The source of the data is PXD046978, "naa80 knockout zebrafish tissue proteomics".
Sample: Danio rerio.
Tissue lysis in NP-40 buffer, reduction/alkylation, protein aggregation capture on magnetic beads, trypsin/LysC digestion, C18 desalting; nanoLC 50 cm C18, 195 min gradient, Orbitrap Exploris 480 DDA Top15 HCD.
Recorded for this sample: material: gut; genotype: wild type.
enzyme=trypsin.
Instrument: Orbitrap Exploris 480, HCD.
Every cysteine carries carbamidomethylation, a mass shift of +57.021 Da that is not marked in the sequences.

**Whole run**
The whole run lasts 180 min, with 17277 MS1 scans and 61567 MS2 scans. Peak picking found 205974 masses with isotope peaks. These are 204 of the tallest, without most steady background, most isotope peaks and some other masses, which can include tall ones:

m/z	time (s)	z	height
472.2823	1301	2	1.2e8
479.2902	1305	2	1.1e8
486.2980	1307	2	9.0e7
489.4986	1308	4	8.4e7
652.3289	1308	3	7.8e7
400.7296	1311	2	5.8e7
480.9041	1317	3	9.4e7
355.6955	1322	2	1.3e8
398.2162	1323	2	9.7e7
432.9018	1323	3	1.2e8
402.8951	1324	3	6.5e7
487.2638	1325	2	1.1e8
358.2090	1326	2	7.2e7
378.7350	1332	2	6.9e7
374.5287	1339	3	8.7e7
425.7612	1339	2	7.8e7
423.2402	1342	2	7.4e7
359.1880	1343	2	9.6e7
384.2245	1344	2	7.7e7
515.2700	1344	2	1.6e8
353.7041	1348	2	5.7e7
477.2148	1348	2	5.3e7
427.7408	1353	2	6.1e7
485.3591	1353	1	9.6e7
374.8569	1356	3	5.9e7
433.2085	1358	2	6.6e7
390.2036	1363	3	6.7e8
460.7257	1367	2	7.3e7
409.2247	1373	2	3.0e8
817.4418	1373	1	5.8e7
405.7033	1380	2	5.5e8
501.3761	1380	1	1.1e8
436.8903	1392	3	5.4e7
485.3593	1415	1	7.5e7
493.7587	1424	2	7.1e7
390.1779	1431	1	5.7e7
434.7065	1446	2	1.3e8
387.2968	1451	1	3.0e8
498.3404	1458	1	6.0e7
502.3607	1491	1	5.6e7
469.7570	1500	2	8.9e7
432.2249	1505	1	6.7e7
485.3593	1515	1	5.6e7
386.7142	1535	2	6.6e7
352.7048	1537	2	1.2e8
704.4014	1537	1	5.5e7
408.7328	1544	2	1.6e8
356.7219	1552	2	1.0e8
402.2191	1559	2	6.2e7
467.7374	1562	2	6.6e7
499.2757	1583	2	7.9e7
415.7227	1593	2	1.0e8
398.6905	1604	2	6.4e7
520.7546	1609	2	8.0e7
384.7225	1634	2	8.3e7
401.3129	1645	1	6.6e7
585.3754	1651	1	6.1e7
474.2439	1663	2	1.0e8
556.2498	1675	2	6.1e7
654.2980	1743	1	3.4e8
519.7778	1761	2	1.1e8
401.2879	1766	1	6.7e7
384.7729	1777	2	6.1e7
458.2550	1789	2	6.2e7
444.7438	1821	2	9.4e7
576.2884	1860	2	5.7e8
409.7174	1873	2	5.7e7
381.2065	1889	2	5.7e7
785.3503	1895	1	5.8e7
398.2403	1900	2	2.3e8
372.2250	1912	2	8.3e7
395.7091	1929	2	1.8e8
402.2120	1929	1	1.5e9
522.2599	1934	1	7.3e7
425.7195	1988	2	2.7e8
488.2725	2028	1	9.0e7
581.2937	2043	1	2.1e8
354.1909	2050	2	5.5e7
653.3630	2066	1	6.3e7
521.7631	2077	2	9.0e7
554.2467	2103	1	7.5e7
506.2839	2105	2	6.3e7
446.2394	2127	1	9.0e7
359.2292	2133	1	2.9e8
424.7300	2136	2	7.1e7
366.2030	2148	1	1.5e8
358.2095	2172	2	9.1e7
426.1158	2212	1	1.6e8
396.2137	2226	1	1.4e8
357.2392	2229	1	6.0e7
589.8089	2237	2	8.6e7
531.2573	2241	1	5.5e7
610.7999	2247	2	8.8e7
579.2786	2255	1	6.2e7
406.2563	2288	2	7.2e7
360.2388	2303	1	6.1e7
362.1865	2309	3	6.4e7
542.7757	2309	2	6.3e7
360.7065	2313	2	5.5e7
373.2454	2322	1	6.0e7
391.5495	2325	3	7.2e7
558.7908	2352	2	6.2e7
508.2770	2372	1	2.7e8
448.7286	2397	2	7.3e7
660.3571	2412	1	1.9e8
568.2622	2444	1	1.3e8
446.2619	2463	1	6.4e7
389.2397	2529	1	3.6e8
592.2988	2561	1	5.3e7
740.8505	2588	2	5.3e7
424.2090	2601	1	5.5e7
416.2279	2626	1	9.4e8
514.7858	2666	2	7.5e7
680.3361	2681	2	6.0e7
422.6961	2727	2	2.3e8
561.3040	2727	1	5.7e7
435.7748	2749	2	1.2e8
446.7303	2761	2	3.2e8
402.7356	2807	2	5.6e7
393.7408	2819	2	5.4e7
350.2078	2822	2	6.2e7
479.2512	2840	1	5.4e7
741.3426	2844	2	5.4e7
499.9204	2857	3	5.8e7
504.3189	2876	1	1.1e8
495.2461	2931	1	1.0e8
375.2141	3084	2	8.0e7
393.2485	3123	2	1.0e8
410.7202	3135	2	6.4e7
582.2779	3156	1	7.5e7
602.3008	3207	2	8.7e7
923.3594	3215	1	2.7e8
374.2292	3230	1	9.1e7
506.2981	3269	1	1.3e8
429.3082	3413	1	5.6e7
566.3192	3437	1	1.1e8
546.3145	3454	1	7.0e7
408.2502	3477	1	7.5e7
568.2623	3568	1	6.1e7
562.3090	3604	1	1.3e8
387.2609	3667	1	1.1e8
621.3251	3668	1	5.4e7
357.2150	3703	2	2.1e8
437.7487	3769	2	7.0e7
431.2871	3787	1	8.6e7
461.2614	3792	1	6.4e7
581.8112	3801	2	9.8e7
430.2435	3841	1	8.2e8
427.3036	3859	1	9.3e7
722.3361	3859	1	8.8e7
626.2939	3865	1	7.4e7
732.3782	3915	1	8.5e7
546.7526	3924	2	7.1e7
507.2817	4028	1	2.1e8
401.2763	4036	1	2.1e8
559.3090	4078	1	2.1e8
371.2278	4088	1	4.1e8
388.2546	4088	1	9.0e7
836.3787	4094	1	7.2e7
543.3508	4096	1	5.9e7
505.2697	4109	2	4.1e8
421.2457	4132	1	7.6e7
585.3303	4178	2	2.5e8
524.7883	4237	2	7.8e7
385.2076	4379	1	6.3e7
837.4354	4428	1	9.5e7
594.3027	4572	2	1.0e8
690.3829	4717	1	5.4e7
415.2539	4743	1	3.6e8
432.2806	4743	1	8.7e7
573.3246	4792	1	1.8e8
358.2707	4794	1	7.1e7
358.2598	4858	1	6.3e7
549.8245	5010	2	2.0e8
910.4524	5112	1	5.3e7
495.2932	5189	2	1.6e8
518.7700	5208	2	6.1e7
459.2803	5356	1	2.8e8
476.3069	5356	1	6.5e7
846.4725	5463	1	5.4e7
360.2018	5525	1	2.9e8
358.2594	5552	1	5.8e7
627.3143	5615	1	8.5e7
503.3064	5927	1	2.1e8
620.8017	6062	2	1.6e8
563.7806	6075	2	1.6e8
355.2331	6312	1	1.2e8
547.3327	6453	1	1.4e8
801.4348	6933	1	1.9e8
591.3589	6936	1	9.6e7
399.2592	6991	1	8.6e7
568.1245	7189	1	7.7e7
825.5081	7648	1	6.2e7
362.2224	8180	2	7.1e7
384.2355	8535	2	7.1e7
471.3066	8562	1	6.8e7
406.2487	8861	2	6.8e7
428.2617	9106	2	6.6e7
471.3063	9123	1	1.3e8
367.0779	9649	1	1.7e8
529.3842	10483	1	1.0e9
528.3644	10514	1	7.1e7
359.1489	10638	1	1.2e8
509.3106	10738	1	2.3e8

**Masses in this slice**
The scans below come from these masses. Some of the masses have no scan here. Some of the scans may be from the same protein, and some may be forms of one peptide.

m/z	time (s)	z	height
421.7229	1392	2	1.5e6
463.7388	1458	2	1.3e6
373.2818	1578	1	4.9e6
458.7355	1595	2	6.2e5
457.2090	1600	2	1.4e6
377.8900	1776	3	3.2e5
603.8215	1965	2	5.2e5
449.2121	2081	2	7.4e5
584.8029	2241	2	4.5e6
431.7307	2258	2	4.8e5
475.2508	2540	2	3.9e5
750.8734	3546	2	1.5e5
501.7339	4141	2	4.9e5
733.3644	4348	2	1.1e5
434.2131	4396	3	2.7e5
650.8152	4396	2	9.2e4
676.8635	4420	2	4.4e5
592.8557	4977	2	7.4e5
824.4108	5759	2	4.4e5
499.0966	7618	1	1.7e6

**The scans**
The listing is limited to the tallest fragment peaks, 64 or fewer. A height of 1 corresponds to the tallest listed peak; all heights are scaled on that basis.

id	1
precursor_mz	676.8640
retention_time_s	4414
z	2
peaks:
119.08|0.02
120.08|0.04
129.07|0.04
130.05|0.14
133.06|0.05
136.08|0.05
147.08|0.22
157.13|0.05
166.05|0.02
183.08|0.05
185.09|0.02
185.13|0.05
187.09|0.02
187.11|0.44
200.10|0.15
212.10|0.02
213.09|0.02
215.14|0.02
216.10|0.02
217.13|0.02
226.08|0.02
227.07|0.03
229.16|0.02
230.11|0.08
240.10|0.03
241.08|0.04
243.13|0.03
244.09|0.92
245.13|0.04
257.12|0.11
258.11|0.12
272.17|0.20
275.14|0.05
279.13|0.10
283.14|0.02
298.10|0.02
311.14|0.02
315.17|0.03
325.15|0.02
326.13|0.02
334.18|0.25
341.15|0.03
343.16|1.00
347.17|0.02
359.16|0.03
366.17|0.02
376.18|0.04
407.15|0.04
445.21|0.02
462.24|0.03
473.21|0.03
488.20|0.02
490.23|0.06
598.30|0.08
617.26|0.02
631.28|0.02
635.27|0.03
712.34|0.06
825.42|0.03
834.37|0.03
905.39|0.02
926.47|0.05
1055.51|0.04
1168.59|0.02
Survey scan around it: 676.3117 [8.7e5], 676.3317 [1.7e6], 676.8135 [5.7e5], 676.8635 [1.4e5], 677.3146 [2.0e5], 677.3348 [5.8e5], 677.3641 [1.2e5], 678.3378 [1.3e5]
Candidate sequences:
#1 ALLETLNPNDPR | 90%
From: Cytochrome P450 2K1-like isoform X1 (cyp2k21, A0A8N7UVB4)
Fragment assignments:
m/z 157.13: a2
m/z 185.13: b2
m/z 272.17: y2
m/z 598.30: y5
m/z 712.34: y6
m/z 825.42: y7
m/z 926.47: y8
m/z 1055.51: y9
m/z 1168.59: y10

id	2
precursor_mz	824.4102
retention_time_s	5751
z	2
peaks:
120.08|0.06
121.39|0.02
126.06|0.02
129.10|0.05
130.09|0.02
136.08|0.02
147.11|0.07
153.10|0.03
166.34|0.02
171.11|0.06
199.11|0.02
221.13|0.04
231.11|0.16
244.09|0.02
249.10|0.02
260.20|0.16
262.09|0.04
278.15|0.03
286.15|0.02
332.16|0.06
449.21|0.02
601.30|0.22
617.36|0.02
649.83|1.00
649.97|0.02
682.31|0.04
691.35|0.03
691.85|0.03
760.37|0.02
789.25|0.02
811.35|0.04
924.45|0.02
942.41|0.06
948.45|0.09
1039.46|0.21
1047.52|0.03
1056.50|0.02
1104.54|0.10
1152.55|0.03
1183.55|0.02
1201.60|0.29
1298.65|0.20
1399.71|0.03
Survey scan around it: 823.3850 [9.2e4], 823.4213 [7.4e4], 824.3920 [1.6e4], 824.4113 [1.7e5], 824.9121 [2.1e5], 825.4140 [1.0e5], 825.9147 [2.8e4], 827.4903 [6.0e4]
Candidate sequences:
#1 FTTPPGVSEDELDLK | 99%
From: Cytochrome P450 2K1-like isoform X1 (cyp2k21, A0A8N7UVB4)
Fragment assignments:
m/z 120.08: imm F
m/z 129.10: y1-H2O
m/z 130.09: y1-NH3
m/z 147.11: y1
m/z 171.11: internal TP-CO
m/z 199.11: internal TP
m/z 221.13: a2
m/z 231.11: b2-H2O
m/z 260.20: y2
m/z 332.16: b3-H2O
m/z 601.30: b6
m/z 617.36: y5
m/z 649.83: y12++
m/z 691.35: y13-H2O++
m/z 691.85: y13-NH3++
m/z 948.45: y8
m/z 1047.52: y9
m/z 1104.54: y10
m/z 1201.60: y11
m/z 1298.65: y12
m/z 1399.71: y13

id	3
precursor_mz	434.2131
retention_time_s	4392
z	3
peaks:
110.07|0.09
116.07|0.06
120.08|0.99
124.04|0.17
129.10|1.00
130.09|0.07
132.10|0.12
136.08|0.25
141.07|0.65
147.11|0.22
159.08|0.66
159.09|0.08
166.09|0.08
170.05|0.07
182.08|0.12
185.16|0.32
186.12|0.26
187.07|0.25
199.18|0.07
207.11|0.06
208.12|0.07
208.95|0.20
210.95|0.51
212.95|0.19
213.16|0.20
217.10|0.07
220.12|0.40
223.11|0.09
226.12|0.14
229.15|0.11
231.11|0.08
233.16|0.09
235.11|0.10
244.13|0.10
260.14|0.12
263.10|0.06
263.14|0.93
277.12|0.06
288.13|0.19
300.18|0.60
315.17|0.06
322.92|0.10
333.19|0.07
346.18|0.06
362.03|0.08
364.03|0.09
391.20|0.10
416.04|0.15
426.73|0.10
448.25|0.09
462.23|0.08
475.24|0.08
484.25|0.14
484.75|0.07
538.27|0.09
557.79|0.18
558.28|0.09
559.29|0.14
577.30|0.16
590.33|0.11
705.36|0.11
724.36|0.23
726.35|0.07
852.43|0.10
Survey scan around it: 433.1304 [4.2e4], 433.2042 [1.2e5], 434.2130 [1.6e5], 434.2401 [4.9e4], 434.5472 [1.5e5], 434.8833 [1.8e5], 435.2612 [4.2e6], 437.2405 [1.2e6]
Candidate sequences:
#1 GEFDKFEGKPF | 99%
From: Cytochrome P450 2K1-like isoform X1 (cyp2k21, A0A8N7UVB4)
Fragment assignments:
m/z 120.08: imm F
m/z 159.08: a2
m/z 166.09: y1
m/z 187.07: b2
m/z 263.14: y2
m/z 315.17: internal EGK
m/z 391.20: internal FDK
m/z 426.73: y7++
m/z 448.25: y4
m/z 462.23: internal KFEG
m/z 475.24: y8-H2O++
m/z 484.25: y8++
m/z 538.27: internal FDKF
m/z 557.79: y9++
m/z 559.29: y5-H2O
m/z 577.30: y5
m/z 724.36: y6

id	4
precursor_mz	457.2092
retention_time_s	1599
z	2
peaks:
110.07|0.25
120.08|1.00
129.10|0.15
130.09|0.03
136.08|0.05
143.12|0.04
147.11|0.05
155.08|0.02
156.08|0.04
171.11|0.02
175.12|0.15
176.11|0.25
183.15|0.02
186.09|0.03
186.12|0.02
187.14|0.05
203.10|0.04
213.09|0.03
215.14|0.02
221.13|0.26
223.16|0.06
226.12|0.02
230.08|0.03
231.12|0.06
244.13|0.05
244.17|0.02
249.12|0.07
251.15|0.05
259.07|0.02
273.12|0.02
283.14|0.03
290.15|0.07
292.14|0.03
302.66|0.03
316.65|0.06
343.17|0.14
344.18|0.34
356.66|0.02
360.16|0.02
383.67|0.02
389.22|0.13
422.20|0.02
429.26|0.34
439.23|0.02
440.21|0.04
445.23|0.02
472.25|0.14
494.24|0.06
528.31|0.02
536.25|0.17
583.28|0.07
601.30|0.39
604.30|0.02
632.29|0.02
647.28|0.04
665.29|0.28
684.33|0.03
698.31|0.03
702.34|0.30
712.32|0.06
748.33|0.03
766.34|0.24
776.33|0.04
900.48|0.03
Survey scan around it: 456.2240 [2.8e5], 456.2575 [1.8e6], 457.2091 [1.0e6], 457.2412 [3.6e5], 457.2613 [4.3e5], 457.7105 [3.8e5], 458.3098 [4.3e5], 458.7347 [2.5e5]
Candidate sequences:
#1 FTEM(+15.99)VDR | 99%
From: Cytochrome P450 2K1-like isoform X1 (cyp2k21, A0A8N7UVB4)
Fragment assignments:
m/z 120.08: imm F
m/z 175.12: y1
m/z 221.13: a2
m/z 249.12: b2
m/z 273.12: y2-NH3
m/z 290.15: y2
m/z 360.16: b3-H2O
m/z 383.67: y6++
m/z 389.22: y3
m/z 472.25: y4-CH4SO
m/z 536.25: y4
m/z 601.30: y5-CH4SO
m/z 647.28: y5-H2O
m/z 665.29: y5
m/z 702.34: y6-CH4SO
m/z 748.33: y6-H2O
m/z 766.34: y6

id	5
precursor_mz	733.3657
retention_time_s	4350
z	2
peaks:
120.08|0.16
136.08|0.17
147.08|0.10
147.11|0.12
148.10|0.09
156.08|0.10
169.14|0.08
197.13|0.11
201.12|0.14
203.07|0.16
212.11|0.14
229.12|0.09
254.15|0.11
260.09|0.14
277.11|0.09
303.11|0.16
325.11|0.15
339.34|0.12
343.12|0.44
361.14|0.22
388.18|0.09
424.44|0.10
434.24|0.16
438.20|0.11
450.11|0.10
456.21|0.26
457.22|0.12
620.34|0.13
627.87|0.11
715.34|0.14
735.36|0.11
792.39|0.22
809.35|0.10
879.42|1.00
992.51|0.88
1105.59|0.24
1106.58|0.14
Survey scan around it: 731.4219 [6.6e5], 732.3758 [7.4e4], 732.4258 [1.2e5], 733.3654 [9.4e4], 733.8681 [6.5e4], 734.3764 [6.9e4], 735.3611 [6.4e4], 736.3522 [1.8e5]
Candidate sequences:
#1 SDGTIISGDSVGMVK | 99%
From: Cirrhosis, autosomal recessive 1A (Cirhin) (utp4, Q6P125)
Fragment assignments:
m/z 147.11: y1
m/z 201.12: internal IS
m/z 203.07: b2
m/z 260.09: b3
m/z 343.12: b4-H2O
m/z 361.14: b4
m/z 388.18: y8-NH3++
m/z 434.24: y4
m/z 456.21: b5-H2O
m/z 620.34: y6
m/z 792.39: y8
m/z 879.42: y9
m/z 992.51: y10
m/z 1105.59: y11

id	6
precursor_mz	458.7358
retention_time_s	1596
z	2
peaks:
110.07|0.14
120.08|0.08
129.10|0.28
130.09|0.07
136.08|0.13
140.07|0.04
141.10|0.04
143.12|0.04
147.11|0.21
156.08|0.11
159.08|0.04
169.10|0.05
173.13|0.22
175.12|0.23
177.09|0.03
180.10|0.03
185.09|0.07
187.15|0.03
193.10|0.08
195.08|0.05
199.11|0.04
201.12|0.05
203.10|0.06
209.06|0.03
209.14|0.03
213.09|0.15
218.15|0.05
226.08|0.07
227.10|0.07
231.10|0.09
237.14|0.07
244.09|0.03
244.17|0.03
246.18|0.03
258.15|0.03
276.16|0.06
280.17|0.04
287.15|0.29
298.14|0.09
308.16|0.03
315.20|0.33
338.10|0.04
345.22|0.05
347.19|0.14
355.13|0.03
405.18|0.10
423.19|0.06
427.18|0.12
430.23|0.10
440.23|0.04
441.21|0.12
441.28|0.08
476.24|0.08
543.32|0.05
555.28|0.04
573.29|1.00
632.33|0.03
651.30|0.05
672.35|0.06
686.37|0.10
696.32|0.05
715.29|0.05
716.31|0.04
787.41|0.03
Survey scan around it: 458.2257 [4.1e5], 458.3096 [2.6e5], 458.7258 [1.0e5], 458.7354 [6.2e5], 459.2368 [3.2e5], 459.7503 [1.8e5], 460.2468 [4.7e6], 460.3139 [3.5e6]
Candidate sequences:
#1 ETIPEAEK | 98%
From: 2-oxoadipate dehydrogenase complex component E1 (dhtkd1, Q5PRA2)
Fragment assignments:
m/z 129.10: y1-H2O
m/z 130.09: y1-NH3
m/z 147.11: y1
m/z 203.10: a2
m/z 213.09: b2-H2O
m/z 231.10: b2
m/z 258.15: y2-H2O
m/z 276.16: y2
m/z 287.15: y5++
m/z 298.14: internal PEA
m/z 347.19: y3
m/z 427.18: internal PEAE
m/z 476.24: y4
m/z 555.28: y5-H2O
m/z 573.29: y5
m/z 686.37: y6
m/z 787.41: y7

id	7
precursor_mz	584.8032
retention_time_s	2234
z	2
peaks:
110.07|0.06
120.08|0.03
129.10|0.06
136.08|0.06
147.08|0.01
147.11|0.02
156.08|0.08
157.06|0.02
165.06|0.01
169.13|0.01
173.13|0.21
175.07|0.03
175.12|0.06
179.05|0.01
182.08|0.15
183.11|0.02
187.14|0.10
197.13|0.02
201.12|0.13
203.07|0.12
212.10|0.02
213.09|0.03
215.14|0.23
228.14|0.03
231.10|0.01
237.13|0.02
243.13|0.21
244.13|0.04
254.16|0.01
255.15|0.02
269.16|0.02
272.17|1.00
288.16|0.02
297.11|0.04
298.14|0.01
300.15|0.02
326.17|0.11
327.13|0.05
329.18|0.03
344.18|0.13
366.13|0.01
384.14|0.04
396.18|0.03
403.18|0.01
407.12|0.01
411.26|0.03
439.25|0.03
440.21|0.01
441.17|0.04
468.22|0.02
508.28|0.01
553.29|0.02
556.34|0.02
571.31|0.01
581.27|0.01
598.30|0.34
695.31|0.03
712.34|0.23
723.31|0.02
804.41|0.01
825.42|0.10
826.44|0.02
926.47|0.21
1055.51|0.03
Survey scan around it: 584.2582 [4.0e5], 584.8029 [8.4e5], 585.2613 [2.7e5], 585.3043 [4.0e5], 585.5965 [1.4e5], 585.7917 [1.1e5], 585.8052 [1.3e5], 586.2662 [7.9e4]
Relative to scan 1, the neutral mass is about 184.12 Da lighter. The peaks in common include scan 1's y2, y5, y6, y7, y8 and y9.
Candidate sequences:
#1 LETLNPNDPR | 99%
From: Cytochrome P450 2K1-like isoform X1 (cyp2k21, A0A8N7UVB4)
Fragment assignments:
m/z 175.12: y1
m/z 212.10: internal NP
m/z 213.09: internal DP
m/z 215.14: a2
m/z 228.14: internal LN
m/z 231.10: internal ET
m/z 243.13: b2
m/z 254.16: y2-H2O
m/z 255.15: y2-NH3
m/z 272.17: y2
m/z 326.17: b3-H2O
m/z 327.13: internal PND
m/z 329.18: internal TLN
m/z 344.18: b3
m/z 439.25: b4-H2O
m/z 553.29: b5-H2O
m/z 571.31: b5
m/z 581.27: y5-NH3
m/z 598.30: y5
m/z 695.31: y6-NH3
m/z 712.34: y6
m/z 825.42: y7
m/z 926.47: y8
m/z 1055.51: y9

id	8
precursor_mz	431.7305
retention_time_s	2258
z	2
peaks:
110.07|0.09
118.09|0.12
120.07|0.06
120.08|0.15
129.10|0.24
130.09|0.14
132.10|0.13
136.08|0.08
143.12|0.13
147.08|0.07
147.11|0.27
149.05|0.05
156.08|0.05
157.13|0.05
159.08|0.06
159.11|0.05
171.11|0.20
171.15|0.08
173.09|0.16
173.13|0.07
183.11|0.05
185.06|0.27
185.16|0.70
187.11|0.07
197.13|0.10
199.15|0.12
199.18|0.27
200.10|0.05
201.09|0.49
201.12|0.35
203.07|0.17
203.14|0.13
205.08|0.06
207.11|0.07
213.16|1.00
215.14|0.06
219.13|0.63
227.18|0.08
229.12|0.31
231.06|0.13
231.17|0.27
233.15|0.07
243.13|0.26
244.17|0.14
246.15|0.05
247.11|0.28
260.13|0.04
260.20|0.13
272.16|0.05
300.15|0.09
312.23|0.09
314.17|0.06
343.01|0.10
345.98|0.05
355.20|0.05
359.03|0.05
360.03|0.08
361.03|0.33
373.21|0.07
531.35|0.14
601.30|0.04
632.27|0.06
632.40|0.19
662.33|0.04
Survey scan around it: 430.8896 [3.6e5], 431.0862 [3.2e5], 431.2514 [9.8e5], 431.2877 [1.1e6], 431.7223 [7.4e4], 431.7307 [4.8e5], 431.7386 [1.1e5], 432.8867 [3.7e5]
Candidate sequences:
#1 DDTGTLIK | 55%
#2 something unlisted | 45%
From: Cirrhosis, autosomal recessive 1A (Cirhin) (utp4, Q6P125), if the peptide is right
Fragment assignments:
m/z 129.10: y1-H2O
m/z 130.09: y1-NH3
m/z 147.11: y1
m/z 203.07: a2
m/z 231.06: b2
m/z 260.20: y2
m/z 531.35: y5
m/z 632.40: y6

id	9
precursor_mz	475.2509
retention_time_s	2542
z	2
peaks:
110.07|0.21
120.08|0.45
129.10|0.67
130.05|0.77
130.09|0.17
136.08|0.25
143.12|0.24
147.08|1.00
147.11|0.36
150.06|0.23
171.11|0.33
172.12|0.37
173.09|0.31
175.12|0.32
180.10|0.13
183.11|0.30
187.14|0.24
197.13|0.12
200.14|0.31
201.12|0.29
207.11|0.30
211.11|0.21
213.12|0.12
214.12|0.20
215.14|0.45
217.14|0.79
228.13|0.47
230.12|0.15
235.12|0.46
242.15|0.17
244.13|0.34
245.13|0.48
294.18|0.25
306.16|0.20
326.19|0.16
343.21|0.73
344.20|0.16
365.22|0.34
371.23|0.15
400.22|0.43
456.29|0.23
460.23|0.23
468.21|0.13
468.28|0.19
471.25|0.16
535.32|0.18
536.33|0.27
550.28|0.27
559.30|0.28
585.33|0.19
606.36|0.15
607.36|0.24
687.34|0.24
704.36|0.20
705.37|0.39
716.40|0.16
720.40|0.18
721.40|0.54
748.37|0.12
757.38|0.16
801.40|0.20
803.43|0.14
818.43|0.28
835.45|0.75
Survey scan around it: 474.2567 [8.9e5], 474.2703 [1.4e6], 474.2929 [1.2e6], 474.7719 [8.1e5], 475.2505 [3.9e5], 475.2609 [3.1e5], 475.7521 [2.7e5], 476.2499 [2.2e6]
Candidate sequences:
#1 MLPHAPGVQ | 98%
From: Histone deacetylase 1 (hdac1, A0A2R8QIW0)
Fragment assignments:
m/z 110.07: imm H
m/z 130.05: y1-NH3
m/z 147.08: y1
m/z 217.14: a2
m/z 228.13: y2-H2O
m/z 245.13: b2
m/z 306.16: internal PHA
m/z 400.22: y4
m/z 460.23: internal PHAPG
m/z 471.25: y5
m/z 550.28: b5
m/z 559.30: internal PHAPGV
m/z 704.36: b7
m/z 705.37: y7
m/z 803.43: b8

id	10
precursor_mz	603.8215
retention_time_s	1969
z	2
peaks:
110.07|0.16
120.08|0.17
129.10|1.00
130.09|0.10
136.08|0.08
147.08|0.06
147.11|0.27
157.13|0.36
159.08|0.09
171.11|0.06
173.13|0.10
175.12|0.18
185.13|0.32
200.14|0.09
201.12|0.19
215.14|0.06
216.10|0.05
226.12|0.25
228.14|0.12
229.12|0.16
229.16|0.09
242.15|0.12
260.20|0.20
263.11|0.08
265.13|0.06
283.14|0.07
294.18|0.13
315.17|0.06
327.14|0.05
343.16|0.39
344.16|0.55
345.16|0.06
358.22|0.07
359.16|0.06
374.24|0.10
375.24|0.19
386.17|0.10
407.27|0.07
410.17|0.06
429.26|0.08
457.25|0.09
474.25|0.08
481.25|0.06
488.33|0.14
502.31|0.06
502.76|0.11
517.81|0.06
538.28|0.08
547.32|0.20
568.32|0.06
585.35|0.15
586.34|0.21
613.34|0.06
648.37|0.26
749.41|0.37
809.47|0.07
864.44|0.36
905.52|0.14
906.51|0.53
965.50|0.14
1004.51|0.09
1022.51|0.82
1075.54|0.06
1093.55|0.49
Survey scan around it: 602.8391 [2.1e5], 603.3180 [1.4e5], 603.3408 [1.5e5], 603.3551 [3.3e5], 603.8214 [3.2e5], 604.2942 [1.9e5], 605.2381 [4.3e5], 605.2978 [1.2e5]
Candidate sequences:
#1 IAGTDTTGTTLR | 99%
From: Cytochrome P450 2K1-like isoform X1 (cyp2k21, A0A8N7UVB4)
Fragment assignments:
m/z 157.13: a2
m/z 175.12: y1
m/z 185.13: b2
m/z 242.15: b3
m/z 474.25: y9-H2O++
m/z 502.76: y10-H2O++
m/z 538.28: y11-H2O++
m/z 547.32: y5
m/z 648.37: y6
m/z 749.41: y7
m/z 864.44: y8
m/z 965.50: y9
m/z 1004.51: y10-H2O
m/z 1022.51: y10
m/z 1075.54: y11-H2O
m/z 1093.55: y11

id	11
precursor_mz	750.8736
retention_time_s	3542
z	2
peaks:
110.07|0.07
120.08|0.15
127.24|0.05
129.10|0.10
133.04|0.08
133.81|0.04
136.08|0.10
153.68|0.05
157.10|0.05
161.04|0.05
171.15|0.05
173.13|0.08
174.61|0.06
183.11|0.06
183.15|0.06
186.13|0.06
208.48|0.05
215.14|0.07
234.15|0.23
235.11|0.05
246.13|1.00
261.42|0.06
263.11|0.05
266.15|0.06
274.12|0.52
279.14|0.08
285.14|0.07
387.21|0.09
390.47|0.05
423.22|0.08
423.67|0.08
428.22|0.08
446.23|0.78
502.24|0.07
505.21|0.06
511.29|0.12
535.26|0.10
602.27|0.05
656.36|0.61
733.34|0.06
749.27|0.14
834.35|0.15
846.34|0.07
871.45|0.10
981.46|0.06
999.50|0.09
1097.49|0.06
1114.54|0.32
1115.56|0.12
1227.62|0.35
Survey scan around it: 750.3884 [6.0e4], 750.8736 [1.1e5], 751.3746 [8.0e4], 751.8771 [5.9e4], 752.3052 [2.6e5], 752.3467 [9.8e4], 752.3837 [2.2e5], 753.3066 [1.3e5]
Candidate sequences:
#1 CIIDQSQPLPDSK | 99%
From: Cirrhosis, autosomal recessive 1A (Cirhin) (utp4, Q6P125)
Fragment assignments:
m/z 129.10: y1-H2O
m/z 133.04: a1
m/z 234.15: y2
m/z 246.13: a2
m/z 274.12: b2
m/z 387.21: b3
m/z 423.22: internal PLPD
m/z 428.22: y4-H2O
m/z 446.23: y4
m/z 502.24: b4
m/z 656.36: y6
m/z 871.45: y8
m/z 999.50: y9
m/z 1114.54: y10
m/z 1227.62: y11

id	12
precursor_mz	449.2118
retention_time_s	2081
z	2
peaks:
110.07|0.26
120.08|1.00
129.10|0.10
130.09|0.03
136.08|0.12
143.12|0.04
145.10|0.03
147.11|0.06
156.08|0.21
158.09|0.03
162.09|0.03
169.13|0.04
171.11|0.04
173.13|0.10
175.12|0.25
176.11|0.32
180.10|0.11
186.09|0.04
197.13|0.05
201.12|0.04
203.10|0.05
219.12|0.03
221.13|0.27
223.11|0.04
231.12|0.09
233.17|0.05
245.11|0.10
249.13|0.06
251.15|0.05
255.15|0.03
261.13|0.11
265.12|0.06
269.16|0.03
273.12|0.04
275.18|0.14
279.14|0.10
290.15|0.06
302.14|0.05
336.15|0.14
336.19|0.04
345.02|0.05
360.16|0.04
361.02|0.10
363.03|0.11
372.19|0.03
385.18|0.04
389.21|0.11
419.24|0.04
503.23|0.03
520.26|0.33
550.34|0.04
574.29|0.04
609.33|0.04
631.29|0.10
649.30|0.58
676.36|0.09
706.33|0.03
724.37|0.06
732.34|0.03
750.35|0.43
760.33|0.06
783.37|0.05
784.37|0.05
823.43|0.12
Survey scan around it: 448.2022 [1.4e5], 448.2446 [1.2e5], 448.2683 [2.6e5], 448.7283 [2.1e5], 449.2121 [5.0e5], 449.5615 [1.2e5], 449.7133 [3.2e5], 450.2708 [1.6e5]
Relative to scan 4, this peptide measures about 15.99 Da lighter. Recurring here: that scan's b2, y1, y2 and y3. Shifted by that mass: scan 4's y4 to 520.26, y5 to 649.30, y6 to 750.35.
Candidate sequences:
#1 FTEMVDR | 99%
From: Cytochrome P450 2K1-like isoform X1 (cyp2k21, A0A8N7UVB4)
Fragment assignments:
m/z 120.08: imm F
m/z 158.09: y1-NH3
m/z 175.12: y1
m/z 221.13: a2
m/z 231.12: internal MV
m/z 249.13: b2
m/z 273.12: y2-NH3
m/z 290.15: y2
m/z 360.16: b3-H2O
m/z 372.19: y3-NH3
m/z 389.21: y3
m/z 503.23: y4-NH3
m/z 520.26: y4
m/z 631.29: y5-H2O
m/z 649.30: y5
m/z 732.34: y6-H2O
m/z 750.35: y6

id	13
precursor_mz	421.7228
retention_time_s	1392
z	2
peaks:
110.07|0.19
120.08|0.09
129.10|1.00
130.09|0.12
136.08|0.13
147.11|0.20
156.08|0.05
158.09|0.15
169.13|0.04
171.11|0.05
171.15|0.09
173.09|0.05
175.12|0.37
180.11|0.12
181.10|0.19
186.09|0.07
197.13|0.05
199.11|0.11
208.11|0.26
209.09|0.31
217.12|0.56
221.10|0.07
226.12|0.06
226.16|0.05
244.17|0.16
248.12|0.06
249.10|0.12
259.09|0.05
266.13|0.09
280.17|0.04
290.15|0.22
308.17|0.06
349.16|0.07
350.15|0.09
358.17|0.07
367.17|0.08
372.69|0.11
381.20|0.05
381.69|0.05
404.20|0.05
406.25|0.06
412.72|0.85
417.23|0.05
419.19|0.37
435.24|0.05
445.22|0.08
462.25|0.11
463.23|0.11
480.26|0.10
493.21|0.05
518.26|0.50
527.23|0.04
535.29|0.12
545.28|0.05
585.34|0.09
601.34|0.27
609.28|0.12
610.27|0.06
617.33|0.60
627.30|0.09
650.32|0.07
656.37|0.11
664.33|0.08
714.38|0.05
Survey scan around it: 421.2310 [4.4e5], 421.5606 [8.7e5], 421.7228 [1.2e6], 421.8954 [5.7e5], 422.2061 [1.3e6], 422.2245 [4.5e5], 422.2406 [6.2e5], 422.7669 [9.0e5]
Candidate sequences:
#1 QPVVEDR | 99%
From: Cytochrome P450 2K1-like isoform X1 (cyp2k21, A0A8N7UVB4)
Fragment assignments:
m/z 158.09: y1-NH3
m/z 169.13: internal PV-CO
m/z 175.12: y1
m/z 197.13: internal PV
m/z 208.11: b2-H2O
m/z 209.09: b2-NH3
m/z 226.12: b2
m/z 290.15: y2
m/z 406.25: b4-H2O
m/z 412.72: parent-H2O++
m/z 419.19: y3
m/z 518.26: y4
m/z 535.29: b5-H2O
m/z 617.33: y5
m/z 650.32: b6-H2O
m/z 714.38: y6

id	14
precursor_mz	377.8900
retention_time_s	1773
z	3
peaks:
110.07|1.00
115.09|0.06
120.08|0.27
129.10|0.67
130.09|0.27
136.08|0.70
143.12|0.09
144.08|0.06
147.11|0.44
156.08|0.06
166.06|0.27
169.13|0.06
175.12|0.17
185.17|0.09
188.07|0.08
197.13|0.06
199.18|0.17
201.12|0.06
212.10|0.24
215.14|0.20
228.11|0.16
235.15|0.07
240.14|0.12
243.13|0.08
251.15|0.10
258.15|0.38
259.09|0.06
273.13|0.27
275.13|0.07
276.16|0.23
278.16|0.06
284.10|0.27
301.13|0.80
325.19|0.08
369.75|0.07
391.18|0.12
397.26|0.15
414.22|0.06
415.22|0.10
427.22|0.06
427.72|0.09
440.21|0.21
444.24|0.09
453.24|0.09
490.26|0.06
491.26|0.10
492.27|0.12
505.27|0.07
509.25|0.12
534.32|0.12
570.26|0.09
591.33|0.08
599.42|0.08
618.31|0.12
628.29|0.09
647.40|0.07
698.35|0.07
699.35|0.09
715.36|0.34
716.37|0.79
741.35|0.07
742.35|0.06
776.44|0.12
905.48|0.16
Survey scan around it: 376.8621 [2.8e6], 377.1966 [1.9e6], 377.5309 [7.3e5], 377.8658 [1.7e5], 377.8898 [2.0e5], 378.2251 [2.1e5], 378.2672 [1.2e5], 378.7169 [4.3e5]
Candidate sequences:
#1 IIEEIHHLK | 99%
From: Cytochrome P450 2K1-like isoform X1 (cyp2k21, A0A8N7UVB4)
Fragment assignments:
m/z 110.07: imm H
m/z 129.10: y1-H2O
m/z 130.09: y1-NH3
m/z 147.11: y1
m/z 199.18: a2
m/z 397.26: y3
m/z 444.24: y7-H2O++
m/z 453.24: y7++
m/z 534.32: y4
m/z 647.40: y5
m/z 776.44: y6
m/z 905.48: y7

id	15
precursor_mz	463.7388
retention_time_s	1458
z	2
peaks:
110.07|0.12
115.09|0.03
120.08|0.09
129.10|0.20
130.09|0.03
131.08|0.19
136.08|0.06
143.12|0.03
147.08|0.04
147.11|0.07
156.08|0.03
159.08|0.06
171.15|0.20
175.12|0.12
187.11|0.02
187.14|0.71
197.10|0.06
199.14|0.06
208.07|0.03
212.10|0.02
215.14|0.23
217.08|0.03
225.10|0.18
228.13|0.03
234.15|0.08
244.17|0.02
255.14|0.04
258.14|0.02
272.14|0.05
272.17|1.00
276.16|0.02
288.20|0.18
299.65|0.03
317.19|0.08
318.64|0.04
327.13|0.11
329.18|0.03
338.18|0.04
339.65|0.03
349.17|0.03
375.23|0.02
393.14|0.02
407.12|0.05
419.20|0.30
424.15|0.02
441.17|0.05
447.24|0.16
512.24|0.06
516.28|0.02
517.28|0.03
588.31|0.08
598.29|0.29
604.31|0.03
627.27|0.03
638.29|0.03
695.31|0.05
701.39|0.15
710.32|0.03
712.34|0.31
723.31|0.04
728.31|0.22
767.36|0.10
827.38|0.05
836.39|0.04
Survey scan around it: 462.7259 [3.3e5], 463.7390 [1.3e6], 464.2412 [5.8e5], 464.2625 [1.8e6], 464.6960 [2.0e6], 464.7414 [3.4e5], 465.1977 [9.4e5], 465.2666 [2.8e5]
Against scan 7, this peptide measures about 242.13 Da lighter. The peaks in common include scan 7's y1, y2, y5 and y6. Moved by the same mass: scan 7's b5 to 329.18 (b3 here).
Candidate sequences:
#1 TLNPNDPR | 90%
From: Cytochrome P450 2K1-like isoform X1 (cyp2k21, A0A8N7UVB4)
Fragment assignments:
m/z 175.12: y1
m/z 187.14: a2
m/z 212.10: internal NP
m/z 215.14: b2
m/z 228.13: internal LN
m/z 255.14: y2-NH3
m/z 272.17: y2
m/z 299.65: y5++
m/z 327.13: internal PND
m/z 329.18: b3
m/z 441.17: internal NPND
m/z 598.29: y5
m/z 695.31: y6-NH3
m/z 712.34: y6

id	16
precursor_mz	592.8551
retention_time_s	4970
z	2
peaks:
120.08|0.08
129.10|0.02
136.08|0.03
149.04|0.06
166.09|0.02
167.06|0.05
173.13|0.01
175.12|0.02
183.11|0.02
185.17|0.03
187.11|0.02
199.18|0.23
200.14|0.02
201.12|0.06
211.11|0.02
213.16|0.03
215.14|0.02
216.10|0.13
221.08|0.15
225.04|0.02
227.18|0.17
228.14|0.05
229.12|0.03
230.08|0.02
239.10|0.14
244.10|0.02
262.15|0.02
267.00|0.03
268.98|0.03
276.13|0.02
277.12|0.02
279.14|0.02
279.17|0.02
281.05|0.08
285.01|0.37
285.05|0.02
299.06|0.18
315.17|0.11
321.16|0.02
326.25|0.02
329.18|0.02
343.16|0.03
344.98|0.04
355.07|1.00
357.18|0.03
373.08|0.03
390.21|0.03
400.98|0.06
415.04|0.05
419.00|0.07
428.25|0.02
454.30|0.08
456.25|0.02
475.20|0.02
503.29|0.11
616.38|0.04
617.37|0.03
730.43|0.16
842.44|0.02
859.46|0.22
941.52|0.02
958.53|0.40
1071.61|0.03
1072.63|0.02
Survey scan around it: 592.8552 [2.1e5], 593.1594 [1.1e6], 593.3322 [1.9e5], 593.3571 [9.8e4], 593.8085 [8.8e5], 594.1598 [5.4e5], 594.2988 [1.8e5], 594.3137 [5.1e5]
Candidate sequences:
#1 IIVENIIQSR | 99%
From: Cytochrome P450 2K1-like isoform X1 (cyp2k21, A0A8N7UVB4)
Fragment assignments:
m/z 175.12: y1
m/z 199.18: a2
m/z 227.18: b2
m/z 262.15: y2
m/z 326.25: b3
m/z 329.18: internal IQS
m/z 343.16: internal VEN
m/z 357.18: internal ENI
m/z 390.21: y3
m/z 503.29: y4
m/z 616.38: y5
m/z 730.43: y6
m/z 842.44: y7-NH3
m/z 859.46: y7
m/z 941.52: y8-NH3
m/z 958.53: y8
m/z 1071.61: y9

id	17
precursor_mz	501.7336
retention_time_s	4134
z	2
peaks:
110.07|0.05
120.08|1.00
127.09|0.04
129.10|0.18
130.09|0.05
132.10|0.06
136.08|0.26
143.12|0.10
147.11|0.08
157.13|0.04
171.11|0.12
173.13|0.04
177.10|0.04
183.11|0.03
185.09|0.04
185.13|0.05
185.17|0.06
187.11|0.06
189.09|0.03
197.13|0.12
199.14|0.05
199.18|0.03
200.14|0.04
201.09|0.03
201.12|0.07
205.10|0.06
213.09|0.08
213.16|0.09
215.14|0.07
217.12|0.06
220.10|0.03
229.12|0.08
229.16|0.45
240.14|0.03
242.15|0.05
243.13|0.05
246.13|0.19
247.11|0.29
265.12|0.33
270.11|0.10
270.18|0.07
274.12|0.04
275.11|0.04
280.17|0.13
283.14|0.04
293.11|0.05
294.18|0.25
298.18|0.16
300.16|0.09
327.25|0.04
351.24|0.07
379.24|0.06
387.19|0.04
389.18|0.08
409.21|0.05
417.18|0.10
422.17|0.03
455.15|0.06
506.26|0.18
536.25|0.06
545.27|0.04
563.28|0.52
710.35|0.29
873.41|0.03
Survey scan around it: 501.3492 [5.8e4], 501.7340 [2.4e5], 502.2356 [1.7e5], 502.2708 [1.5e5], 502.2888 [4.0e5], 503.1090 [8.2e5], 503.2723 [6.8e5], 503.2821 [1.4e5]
Candidate sequences:
#1 EYFGPDFK | 99%
From: Histone deacetylase 1 (hdac1, A0A2R8QIW0)
Fragment assignments:
m/z 120.08: imm F
m/z 129.10: y1-H2O
m/z 130.09: y1-NH3
m/z 136.08: imm Y
m/z 147.11: y1
m/z 177.10: internal FG-CO
m/z 185.09: internal PD-CO
m/z 205.10: internal FG
m/z 213.09: internal PD
m/z 265.12: a2
m/z 270.11: internal GPD
m/z 275.11: b2-H2O
m/z 293.11: b2
m/z 294.18: y2
m/z 409.21: y3
m/z 417.18: internal FGPD
m/z 422.17: b3-H2O
m/z 506.26: y4
m/z 545.27: y5-H2O
m/z 563.28: y5
m/z 710.35: y6
m/z 873.41: y7

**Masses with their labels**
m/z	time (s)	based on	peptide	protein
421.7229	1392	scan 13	QPVVEDR	cyp2k21
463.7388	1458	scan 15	TLNPNDPR	cyp2k21
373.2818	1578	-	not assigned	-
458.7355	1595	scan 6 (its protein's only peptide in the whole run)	ETIPEAEK	dhtkd1 (rests on one peptide)
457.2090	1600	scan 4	FTEM(+15.99)VDR	cyp2k21
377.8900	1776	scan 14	IIEEIHHLK	cyp2k21
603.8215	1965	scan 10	IAGTDTTGTTLR	cyp2k21
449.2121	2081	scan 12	FTEMVDR	cyp2k21
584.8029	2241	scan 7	LETLNPNDPR	cyp2k21
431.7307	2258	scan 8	DDTGTLIK (uncertain)	utp4, if the peptide is right
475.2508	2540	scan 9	MLPHAPGVQ	hdac1
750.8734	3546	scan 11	CIIDQSQPLPDSK	utp4
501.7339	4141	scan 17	EYFGPDFK	hdac1
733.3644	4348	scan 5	SDGTIISGDSVGMVK	utp4
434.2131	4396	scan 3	GEFDKFEGKPF	cyp2k21
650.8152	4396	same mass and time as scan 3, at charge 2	GEFDKFEGKPF	cyp2k21
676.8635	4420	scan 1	ALLETLNPNDPR	cyp2k21
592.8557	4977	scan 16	IIVENIIQSR	cyp2k21
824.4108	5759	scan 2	FTTPPGVSEDELDLK	cyp2k21
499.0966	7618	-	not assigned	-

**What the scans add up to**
- Scans 1, 2, 3, 4, 7, 10, 12, 13, 14, 15 and 16: 10 peptides of Cytochrome P450 2K1-like isoform X1 (cyp2k21, A0A8N7UVB4). These scans cover residues 157-176, 206-212, 243-252, 261-272, 309-320, 348-354 and 470-484 of its 504 residues.
- Scans 5 and 11: 2 peptides of Cirrhosis, autosomal recessive 1A (Cirhin) (utp4, Q6P125). These scans cover residues 204-218 and 604-616 of its 685 residues. Scan 8 may belong here too.
- Scans 9 and 17: 2 peptides of Histone deacetylase 1 (hdac1, A0A2R8QIW0). These scans cover residues 336-343 and 373-381 of its 484 residues.